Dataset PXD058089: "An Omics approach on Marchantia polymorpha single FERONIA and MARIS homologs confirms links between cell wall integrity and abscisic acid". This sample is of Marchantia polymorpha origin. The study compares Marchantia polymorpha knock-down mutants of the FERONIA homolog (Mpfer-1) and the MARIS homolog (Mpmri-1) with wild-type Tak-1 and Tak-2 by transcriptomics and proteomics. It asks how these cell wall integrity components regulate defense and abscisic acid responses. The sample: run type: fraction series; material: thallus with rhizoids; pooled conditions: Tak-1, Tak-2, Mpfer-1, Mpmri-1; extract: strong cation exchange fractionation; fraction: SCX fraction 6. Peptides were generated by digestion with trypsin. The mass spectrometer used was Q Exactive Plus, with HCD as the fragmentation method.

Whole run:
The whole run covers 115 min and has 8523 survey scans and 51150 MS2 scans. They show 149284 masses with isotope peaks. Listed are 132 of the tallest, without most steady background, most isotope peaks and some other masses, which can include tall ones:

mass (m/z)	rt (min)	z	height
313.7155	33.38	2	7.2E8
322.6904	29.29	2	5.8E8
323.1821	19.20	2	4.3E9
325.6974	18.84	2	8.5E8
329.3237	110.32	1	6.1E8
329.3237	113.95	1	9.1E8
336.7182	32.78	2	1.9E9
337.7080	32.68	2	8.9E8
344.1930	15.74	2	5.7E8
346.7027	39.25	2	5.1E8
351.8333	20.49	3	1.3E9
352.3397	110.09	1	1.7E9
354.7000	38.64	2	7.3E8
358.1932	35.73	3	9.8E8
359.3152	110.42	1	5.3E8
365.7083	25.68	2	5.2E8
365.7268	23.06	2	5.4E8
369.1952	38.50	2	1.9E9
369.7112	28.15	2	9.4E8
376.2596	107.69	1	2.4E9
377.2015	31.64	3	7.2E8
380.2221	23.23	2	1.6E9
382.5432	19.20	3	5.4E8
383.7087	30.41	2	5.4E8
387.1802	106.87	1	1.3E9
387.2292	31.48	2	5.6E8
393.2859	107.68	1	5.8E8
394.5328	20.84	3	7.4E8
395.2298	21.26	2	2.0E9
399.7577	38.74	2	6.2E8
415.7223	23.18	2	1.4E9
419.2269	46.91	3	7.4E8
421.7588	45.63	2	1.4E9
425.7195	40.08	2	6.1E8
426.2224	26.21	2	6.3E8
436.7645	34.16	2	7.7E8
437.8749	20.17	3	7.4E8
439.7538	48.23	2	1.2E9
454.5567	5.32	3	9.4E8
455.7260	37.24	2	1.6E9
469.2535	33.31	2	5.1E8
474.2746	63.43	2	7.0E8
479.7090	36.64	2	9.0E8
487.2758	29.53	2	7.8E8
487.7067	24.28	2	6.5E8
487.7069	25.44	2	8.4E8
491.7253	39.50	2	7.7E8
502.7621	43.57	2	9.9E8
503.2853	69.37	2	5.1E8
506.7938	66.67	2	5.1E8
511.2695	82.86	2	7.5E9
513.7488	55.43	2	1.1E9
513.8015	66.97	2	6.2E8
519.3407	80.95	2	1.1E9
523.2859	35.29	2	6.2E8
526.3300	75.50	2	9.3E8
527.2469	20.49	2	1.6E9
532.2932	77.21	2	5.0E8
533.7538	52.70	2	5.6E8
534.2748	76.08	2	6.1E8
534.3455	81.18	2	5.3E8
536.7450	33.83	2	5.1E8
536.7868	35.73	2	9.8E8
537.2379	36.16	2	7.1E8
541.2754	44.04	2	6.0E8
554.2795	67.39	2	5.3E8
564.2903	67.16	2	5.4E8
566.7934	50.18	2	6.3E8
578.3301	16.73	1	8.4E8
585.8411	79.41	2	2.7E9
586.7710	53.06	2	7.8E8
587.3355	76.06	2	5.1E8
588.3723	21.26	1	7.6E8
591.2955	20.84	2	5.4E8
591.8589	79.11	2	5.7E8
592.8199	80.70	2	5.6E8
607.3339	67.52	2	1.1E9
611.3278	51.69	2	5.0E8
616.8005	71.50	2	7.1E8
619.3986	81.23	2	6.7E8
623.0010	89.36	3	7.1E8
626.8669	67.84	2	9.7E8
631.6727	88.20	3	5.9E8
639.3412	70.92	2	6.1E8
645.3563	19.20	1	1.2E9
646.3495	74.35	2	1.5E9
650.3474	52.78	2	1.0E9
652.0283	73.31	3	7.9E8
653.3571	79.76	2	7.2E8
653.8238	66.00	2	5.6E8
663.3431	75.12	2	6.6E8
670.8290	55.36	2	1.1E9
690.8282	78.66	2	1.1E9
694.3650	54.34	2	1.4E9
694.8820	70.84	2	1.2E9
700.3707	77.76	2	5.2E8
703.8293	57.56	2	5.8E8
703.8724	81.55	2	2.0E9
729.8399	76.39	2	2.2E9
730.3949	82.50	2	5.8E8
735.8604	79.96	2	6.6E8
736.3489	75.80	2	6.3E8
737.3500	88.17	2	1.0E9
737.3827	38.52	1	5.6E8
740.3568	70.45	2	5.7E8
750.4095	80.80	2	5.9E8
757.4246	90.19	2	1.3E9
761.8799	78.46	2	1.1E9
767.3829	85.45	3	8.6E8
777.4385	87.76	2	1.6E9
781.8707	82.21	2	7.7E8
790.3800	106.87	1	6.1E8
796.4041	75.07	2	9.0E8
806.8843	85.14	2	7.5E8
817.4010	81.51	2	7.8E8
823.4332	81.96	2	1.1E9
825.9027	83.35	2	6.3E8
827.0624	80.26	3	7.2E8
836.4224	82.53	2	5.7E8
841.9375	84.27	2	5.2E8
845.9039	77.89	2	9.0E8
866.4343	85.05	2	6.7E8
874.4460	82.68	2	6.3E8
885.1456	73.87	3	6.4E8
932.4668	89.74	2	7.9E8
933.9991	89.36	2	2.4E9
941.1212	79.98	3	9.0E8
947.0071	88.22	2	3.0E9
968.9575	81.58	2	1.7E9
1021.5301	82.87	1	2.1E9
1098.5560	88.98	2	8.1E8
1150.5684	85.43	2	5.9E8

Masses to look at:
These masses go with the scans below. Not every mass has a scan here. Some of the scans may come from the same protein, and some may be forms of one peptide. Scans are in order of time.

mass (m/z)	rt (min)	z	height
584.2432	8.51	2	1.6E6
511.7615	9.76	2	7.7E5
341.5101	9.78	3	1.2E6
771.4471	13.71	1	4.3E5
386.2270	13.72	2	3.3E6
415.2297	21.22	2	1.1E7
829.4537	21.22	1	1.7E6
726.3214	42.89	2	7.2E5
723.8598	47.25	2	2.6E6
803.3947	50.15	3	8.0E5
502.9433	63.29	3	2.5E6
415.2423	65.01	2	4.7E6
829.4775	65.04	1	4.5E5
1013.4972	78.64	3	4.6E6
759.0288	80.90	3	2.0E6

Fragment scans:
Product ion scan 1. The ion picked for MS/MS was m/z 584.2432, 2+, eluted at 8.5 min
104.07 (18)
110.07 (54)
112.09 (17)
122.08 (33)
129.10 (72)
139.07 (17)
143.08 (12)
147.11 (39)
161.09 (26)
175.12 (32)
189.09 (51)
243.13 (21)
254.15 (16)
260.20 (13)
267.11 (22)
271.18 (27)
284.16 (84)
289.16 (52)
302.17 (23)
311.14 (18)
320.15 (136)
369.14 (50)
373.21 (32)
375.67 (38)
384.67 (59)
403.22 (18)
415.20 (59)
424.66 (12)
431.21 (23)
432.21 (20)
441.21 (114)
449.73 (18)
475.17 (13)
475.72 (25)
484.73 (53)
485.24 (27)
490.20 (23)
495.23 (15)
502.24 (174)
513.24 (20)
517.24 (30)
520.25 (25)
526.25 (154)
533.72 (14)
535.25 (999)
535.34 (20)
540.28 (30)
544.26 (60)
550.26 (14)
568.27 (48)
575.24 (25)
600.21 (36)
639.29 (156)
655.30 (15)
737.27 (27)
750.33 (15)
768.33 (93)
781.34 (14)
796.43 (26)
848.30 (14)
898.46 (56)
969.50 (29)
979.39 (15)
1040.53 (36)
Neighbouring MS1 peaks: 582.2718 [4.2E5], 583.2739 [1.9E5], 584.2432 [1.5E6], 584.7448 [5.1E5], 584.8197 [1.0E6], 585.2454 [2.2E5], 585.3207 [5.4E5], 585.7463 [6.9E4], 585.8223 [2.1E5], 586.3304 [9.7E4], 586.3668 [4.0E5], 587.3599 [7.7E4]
Proposed peptide: TSLEHSGS(ph)GGR [probable, 95%]
From: Zinc-ribbon domain-containing protein (Mp_1g20340, A0AAF6AS88)
What each peak is:
imm(H) 110.07
imm(R-NH3) 112.09
a2 161.09
y1 175.12
b2 189.09
int LE 243.13
int EH 267.11
b3-H2O 284.16
y3 289.16
b3 302.17
y7-H3PO4²⁺ 320.15
y7²⁺ 369.14
y8-H3PO4²⁺ 384.67
a4 403.22
y5-H3PO4 415.20
y8-H2O²⁺ 424.66
b4 431.21
y9-H3PO4²⁺ 441.21
y10-H3PO4²⁺ 484.73
y9²⁺ 490.20
y6-H3PO4 502.24
y10²⁺ 533.72
precursor-H3PO4²⁺ 535.25
a5 540.28
b5-H2O 550.26
b5 568.27
precursor-H2O²⁺ 575.24
y6 600.21
y7-H3PO4 639.29
b6 655.30
y7 737.27
y8-H3PO4 768.33
b8-H3PO4 781.34
y8-H2O 848.30
y9 979.39

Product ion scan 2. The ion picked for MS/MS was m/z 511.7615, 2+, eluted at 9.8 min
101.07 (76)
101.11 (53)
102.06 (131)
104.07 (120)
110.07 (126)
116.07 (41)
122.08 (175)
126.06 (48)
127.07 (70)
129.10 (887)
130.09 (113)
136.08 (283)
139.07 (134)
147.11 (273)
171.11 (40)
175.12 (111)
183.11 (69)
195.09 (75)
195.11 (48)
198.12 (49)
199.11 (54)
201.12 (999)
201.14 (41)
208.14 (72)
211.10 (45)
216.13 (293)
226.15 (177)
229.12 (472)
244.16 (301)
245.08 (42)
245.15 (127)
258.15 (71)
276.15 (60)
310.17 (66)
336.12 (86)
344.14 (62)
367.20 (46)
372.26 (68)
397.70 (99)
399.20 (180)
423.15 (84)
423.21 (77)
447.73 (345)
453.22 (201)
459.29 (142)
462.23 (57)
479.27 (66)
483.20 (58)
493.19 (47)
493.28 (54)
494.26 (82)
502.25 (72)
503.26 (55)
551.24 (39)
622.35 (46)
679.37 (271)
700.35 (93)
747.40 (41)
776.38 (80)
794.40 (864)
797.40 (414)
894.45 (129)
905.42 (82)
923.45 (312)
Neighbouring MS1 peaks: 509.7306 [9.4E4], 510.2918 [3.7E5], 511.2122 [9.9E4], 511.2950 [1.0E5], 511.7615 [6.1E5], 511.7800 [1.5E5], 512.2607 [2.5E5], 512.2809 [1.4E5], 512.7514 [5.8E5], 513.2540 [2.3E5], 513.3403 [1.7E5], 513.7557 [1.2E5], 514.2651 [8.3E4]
Proposed peptide: VEDGYSKPK [confident, 99%]
From: Nucleolar complex-associated protein 3 N-terminal domain-containing protein (AXG93_2490s1290, A0A176W5M6)
What each peak is:
imm(K) 101.11
imm(E) 102.06
y1-H2O 129.10
y1-NH3 130.09
imm(Y) 136.08
y1 147.11
int SK-H2O 198.12
a2 201.12
b2-H2O 211.10
int SK 216.13
y2-H2O 226.15
b2 229.12
y2 244.16
int ED 245.08
int DGY 336.12
b3 344.14
y3 372.26
y7²⁺ 397.70
int DGYS 423.15
y8-H2O²⁺ 453.22
y4 459.29
y8²⁺ 462.23
y5 622.35
y6 679.37
y7-H2O 776.38
y7 794.40
y8-H2O 905.42
y8 923.45

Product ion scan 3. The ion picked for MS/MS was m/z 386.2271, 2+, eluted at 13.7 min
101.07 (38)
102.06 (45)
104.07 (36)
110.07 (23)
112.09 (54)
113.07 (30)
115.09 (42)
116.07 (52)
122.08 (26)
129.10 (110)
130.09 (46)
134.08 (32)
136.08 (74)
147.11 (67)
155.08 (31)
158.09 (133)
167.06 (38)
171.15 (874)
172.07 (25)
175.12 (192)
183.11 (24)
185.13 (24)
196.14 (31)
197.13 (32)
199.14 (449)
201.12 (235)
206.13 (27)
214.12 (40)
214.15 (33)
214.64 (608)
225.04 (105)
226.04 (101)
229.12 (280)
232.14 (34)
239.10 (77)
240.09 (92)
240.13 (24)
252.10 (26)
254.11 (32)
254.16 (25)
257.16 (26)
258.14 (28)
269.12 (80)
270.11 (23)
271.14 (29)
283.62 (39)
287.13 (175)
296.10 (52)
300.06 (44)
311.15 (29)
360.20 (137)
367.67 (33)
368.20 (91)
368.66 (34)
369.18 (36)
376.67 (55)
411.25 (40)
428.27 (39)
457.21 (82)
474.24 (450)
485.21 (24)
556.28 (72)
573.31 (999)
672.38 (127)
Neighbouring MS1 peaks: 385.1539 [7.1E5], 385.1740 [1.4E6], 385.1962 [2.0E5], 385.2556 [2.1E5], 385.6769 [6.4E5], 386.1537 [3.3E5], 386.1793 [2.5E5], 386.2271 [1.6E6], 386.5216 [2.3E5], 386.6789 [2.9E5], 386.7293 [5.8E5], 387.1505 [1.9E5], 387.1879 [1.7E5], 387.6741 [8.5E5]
Proposed peptide: VVVNGAGR [confident, 99%]
From: Nucleolar complex-associated protein 3 N-terminal domain-containing protein (AXG93_2490s1290, A0A176W5M6)
What each peak is:
imm(R-NH3) 112.09
y1-NH3 158.09
a2 171.15
int NG 172.07
y1 175.12
b2 199.14
int VN 214.12
y2 232.14
int VNG 271.14
y4 360.20
y5-NH3 457.21
y5 474.24
y6-NH3 556.28
y6 573.31
y7 672.38

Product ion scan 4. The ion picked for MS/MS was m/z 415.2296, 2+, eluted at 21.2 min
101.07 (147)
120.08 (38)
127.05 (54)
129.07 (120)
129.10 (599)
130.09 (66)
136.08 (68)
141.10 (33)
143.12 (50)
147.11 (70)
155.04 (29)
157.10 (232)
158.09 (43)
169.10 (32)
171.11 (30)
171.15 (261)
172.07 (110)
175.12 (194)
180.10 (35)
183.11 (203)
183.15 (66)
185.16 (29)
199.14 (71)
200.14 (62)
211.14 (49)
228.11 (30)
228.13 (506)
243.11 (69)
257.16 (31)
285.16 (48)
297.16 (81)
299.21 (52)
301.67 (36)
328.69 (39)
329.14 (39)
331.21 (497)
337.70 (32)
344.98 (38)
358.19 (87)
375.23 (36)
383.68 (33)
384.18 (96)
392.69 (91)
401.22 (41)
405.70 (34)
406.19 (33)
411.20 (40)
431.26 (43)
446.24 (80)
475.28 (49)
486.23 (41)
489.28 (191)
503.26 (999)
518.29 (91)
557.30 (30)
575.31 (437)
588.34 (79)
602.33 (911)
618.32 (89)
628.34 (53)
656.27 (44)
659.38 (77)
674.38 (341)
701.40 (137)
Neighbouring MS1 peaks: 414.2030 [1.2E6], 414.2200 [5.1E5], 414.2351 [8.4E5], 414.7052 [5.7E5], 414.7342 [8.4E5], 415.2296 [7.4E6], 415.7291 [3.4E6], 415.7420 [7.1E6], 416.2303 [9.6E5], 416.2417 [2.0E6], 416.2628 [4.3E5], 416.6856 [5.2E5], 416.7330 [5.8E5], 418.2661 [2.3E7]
Proposed peptide: GAVVGDGVR [confident, 99%]
From: Nucleolar complex-associated protein 3 N-terminal domain-containing protein (AXG93_2490s1290, A0A176W5M6)
What each peak is:
a2 101.07
b2 129.07
int AV-CO 143.12
y1-NH3 158.09
int AV 171.11
int VV-CO 171.15
y1 175.12
int VV 199.14
a3 200.14
b3 228.13
y2-NH3 257.16
y6²⁺ 301.67
int VGDG 329.14
y3 331.21
y4 446.24
y5-NH3 486.23
y5 503.26
y6 602.33
y7 701.40
Probably co-isolated: GVVGSGGGIK, 2+, precursor 415.74. Ions: y1 147.11, b2 157.10, y5 431.26, y6 518.29, y7 575.31, y8 674.38

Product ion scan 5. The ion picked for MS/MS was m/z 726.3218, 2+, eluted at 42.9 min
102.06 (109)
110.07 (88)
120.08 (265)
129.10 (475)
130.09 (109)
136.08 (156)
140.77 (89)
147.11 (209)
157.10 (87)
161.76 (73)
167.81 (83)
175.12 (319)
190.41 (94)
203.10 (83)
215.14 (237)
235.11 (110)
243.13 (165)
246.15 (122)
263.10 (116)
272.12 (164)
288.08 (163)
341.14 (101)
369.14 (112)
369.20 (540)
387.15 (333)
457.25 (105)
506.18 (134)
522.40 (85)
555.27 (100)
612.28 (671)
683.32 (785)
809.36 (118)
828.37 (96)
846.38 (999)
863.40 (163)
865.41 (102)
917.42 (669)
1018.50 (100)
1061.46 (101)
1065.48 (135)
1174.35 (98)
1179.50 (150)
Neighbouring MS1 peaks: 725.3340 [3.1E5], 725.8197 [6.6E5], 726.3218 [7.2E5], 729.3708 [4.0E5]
Proposed peptide: VGDDFAYAGADGHR as its M+1 isotope [confident, 99%]
From: Zinc-ribbon domain-containing protein (Mp_1g20340, A0AAF6AS88)
What each peak is:
imm(H) 110.07
imm(F) 120.08
a2 129.10
imm(Y) 136.08
b2 157.10
y1 175.12
int AY 235.11
int DF 263.10
b3 272.12
int GDD 288.08
b4-H2O 369.14
y3 369.20
b4 387.15
y5 555.27
y6 612.28
y7 683.32
y8-H2O 828.37
y8 846.38
y9 917.42

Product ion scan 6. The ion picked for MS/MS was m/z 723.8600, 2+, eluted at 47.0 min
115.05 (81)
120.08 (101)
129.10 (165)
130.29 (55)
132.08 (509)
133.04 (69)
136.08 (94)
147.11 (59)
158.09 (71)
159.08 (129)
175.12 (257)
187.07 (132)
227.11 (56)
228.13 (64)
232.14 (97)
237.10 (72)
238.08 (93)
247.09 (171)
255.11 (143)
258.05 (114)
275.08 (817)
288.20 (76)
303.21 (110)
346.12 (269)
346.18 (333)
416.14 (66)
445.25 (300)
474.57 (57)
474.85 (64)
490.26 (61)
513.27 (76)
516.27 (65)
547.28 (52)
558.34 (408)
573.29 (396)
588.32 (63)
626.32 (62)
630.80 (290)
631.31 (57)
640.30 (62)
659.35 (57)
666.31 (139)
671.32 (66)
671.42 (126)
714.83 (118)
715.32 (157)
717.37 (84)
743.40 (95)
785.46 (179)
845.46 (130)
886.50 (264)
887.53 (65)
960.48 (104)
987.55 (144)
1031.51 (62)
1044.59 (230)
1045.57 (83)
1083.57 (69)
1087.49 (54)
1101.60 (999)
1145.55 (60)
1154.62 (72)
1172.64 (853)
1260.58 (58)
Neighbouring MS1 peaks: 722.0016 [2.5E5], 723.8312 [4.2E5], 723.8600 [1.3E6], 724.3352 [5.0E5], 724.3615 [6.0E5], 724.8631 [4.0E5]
Proposed peptide: NC(cam)AGGTTNILVNGR [confident, 99%]
From: Zinc-ribbon domain-containing protein (Mp_1g20340, A0AAF6AS88)
What each peak is:
int GG 115.05
imm(C(cam)) 133.04
y1-NH3 158.09
int GT 159.08
y1 175.12
int NI 228.13
y2 232.14
a2 247.09
b2-NH3 258.05
b2 275.08
b3 346.12
y3 346.18
y4 445.25
y5 558.34
y6 671.42
y7 785.46
y8 886.50
y9 987.55
y10 1044.59
y11-H2O 1083.57
y11 1101.60
y12-H2O 1154.62
y12 1172.64

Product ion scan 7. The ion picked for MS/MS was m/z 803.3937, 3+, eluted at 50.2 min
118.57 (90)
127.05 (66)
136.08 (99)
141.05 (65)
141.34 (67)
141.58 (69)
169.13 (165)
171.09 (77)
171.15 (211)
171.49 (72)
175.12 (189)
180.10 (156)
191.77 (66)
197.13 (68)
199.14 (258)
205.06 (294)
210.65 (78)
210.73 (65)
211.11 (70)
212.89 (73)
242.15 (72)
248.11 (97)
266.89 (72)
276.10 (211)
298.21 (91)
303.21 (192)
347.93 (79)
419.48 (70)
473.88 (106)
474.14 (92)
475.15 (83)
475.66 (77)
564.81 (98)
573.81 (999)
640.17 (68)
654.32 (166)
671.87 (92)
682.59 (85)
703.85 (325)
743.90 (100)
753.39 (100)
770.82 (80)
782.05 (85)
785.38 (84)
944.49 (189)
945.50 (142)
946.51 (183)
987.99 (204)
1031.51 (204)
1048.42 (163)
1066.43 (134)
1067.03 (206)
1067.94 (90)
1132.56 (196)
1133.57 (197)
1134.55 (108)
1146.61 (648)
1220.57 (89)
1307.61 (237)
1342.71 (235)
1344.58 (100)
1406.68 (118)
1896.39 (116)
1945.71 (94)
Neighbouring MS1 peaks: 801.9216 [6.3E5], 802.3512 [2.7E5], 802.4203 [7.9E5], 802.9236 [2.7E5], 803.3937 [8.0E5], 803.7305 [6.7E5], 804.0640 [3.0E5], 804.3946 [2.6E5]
Proposed peptide: M(ox)GAASSSSNLGSPVPASETSASLRK [probable, 90%]
From: Zinc-ribbon domain-containing protein (Mp_1g20340, A0AAF6AS88)
What each peak is:
int PV-CO 169.13
int PV 197.13
b2 205.06
a3 248.11
b3 276.10
y2 303.21
y11-H2O²⁺ 564.81
y11²⁺ 573.81
y13²⁺ 671.87
y15²⁺ 743.90
y19²⁺ 944.49
y20²⁺ 987.99
y21²⁺ 1031.51
b12-H2O 1048.42
b12 1066.43
y22²⁺ 1067.03
y11 1146.61
y13 1342.71

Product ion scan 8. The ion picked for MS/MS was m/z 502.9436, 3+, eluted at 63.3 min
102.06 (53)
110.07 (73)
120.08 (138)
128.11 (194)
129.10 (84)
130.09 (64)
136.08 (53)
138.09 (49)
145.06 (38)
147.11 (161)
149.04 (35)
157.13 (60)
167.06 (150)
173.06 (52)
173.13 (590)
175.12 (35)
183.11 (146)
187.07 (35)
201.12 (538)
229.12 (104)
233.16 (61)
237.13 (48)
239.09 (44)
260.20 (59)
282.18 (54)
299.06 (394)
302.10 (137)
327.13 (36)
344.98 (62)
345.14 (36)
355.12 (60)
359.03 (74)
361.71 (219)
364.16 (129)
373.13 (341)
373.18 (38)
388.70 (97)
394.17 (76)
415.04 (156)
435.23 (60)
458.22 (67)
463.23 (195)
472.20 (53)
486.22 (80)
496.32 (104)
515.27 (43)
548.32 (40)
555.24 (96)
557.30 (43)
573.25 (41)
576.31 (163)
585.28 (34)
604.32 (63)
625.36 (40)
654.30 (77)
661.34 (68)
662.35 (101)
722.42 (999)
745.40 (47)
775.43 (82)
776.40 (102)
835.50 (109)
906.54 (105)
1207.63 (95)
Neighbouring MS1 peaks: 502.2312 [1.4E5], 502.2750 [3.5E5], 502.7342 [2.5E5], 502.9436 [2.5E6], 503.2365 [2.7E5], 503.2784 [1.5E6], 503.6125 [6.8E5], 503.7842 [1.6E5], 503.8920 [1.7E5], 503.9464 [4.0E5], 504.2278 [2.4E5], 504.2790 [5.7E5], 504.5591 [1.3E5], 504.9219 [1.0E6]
Proposed peptide: VTVN(deam)GEAIPEHVIK [probable, 95%]
From: Zinc-ribbon domain-containing protein (Mp_1g20340, A0AAF6AS88)
What each peak is:
imm(E) 102.06
imm(H) 110.07
y1-H2O 129.10
y1-NH3 130.09
int N(deam)G-CO 145.06
y1 147.11
int N(deam)G 173.06
a2 173.13
b2-H2O 183.11
int GE 187.07
b2 201.12
int HV 237.13
y2 260.20
b3-H2O 282.18
int N(deam)GE 302.10
y6²⁺ 361.71
int PEH 364.16
int N(deam)GEA 373.13
int PEHV 463.23
y4 496.32
int PEHVI 576.31
y11²⁺ 604.32
y5 625.36
y6 722.42
y7 835.50
y8 906.54
y11 1207.63

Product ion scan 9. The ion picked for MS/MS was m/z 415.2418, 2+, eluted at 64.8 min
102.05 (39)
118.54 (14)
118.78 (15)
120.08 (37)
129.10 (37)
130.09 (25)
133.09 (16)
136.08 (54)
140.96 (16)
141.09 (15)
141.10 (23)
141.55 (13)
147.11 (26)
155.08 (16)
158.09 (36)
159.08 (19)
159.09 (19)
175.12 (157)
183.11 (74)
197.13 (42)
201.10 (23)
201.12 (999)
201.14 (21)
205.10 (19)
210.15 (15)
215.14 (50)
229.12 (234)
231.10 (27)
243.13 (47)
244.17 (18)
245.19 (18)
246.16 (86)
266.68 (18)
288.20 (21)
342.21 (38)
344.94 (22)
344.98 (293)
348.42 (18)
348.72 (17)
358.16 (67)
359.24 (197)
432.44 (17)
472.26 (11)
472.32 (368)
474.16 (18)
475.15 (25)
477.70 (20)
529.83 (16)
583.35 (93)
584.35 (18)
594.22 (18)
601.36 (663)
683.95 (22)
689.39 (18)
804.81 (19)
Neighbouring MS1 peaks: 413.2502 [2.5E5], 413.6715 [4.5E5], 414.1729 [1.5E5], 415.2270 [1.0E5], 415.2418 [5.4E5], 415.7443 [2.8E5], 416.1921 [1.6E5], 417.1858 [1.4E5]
Proposed peptide: DLEILAR [probable, 90%]; alternatively LDELIAR [unlikely, 5%]
From: Zinc-ribbon domain-containing protein (Mp_1g20340, A0AAF6AS88)
What each peak is (first sequence):
imm(E) 102.05
y1-NH3 158.09
y1 175.12
a2 201.12
int LE-CO 215.14
b2 229.12
int LE 243.13
y2 246.16
y3-NH3 342.21
y6-H2O²⁺ 348.72
b3 358.16
y3 359.24
y4 472.32
y5-H2O 583.35
y5 601.36

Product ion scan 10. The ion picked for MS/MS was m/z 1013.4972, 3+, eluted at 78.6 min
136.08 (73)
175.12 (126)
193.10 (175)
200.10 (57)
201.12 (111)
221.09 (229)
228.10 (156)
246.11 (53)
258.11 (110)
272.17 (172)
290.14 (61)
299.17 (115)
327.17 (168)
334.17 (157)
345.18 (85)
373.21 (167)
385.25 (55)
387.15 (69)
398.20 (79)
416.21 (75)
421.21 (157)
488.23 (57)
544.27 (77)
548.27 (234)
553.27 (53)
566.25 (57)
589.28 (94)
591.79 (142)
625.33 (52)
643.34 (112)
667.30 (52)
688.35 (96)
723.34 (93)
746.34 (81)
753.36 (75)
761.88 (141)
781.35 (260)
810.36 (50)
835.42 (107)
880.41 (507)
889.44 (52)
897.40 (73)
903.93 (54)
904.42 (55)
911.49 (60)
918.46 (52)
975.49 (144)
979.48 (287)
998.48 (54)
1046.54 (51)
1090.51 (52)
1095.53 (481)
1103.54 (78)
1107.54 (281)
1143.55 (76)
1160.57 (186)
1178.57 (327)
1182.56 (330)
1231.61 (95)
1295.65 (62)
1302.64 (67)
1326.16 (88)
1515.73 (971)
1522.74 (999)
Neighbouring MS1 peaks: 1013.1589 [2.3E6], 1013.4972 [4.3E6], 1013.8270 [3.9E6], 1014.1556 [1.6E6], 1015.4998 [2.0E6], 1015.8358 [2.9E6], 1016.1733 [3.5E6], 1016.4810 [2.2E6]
Proposed peptide: ADAEPDAARPPAGANSIMAAGGAGGEM(ox)LSLPR as its M+1 isotope [probable, 90%]
From: Zinc-ribbon domain-containing protein (Mp_1g20340, A0AAF6AS88)
What each peak is:
y1 175.12
b3 258.11
y2 272.17
y3 385.25
b4 387.15
b16²⁺ 746.34
b9 897.40
b19²⁺ 903.93
y9-CH4SO 911.49
y9 975.49
y11 1103.54
y12-NH3 1143.55
y12 1160.57
y13 1231.61
y14 1302.64
y28²⁺ 1326.16

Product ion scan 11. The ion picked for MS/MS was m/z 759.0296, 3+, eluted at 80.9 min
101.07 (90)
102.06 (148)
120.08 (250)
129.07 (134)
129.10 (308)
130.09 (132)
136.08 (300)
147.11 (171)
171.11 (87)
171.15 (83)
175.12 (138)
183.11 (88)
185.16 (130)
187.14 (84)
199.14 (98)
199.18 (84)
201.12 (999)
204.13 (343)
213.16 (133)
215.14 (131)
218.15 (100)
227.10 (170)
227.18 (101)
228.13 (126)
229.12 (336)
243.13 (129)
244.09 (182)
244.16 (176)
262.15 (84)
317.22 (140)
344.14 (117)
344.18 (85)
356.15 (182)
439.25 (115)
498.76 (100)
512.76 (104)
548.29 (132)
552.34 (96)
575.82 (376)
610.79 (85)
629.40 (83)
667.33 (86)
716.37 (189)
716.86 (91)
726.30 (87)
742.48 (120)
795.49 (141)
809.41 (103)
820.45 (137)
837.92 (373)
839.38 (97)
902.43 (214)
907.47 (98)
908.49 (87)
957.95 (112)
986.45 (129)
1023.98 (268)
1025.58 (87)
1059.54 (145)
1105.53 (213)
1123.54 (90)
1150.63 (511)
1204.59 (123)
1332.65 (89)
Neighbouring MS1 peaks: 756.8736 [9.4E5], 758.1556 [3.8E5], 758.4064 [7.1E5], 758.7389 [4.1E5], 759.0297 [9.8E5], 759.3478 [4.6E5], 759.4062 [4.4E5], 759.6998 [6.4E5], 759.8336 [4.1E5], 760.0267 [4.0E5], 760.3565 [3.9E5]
Proposed peptide: DLDQEGWVQVAEKDDLTEGK [confident, 99%]
From: Rieske-like [2Fe-2S] domain-containing protein (Mp_1g27800, A0AAF6AUZ5)
What each peak is:
imm(Q) 101.07
imm(E) 102.06
y1-H2O 129.10
y1-NH3 130.09
y1 147.11
a2 201.12
y2 204.13
b2 229.12
b3 344.14
int LTE 344.18
y13²⁺ 716.37
y14²⁺ 809.41
y15²⁺ 837.92
y16²⁺ 902.43
y17-NH3²⁺ 957.95
y18²⁺ 1023.98
y10 1105.53
y11 1204.59
y12 1332.65

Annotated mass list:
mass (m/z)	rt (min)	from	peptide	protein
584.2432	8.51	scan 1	TSLEHSGS(ph)GGR	Zinc-ribbon domain-containing protein (A0AAF6AS88)
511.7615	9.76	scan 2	VEDGYSKPK	Nucleolar complex-associated protein 3 N-terminal domain-containing protein (A0A176W5M6)
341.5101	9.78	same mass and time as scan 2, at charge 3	VEDGYSKPK	Nucleolar complex-associated protein 3 N-terminal domain-containing protein (A0A176W5M6)
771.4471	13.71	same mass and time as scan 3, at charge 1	VVVNGAGR	Nucleolar complex-associated protein 3 N-terminal domain-containing protein (A0A176W5M6)
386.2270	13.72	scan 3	VVVNGAGR	Nucleolar complex-associated protein 3 N-terminal domain-containing protein (A0A176W5M6)
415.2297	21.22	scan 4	GAVVGDGVR	Nucleolar complex-associated protein 3 N-terminal domain-containing protein (A0A176W5M6)
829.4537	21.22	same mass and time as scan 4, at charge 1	GAVVGDGVR	Nucleolar complex-associated protein 3 N-terminal domain-containing protein (A0A176W5M6)
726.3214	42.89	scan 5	VGDDFAYAGADGHR as its M+1 isotope	Zinc-ribbon domain-containing protein (A0AAF6AS88)
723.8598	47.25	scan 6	NC(cam)AGGTTNILVNGR	Zinc-ribbon domain-containing protein (A0AAF6AS88)
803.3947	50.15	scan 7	M(ox)GAASSSSNLGSPVPASETSASLRK	Zinc-ribbon domain-containing protein (A0AAF6AS88)
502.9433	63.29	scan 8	VTVN(deam)GEAIPEHVIK	Zinc-ribbon domain-containing protein (A0AAF6AS88)
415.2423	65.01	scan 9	DLEILAR	Zinc-ribbon domain-containing protein (A0AAF6AS88)
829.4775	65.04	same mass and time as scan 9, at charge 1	DLEILAR	Zinc-ribbon domain-containing protein (A0AAF6AS88)
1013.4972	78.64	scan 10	ADAEPDAARPPAGANSIMAAGGAGGEM(ox)LSLPR as its M+1 isotope	Zinc-ribbon domain-containing protein (A0AAF6AS88)
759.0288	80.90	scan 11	DLDQEGWVQVAEKDDLTEGK	Rieske-like [2Fe-2S] domain-containing protein (A0AAF6AUZ5)

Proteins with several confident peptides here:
- Scans 1, 5, 6, 7, 8, 9 and 10: 7 peptides of Zinc-ribbon domain-containing protein (Mp_1g20340, A0AAF6AS88). These scans cover residues 96-109, 264-295, 566-590, 918-928, 1065-1078, 1126-1139 and 1145-1151 of its 1201 residues.
- Scans 2, 3 and 4: 3 peptides of Nucleolar complex-associated protein 3 N-terminal domain-containing protein (AXG93_2490s1290, A0A176W5M6). These scans cover residues 787-795, 844-851 and 1066-1074 of its 1140 residues.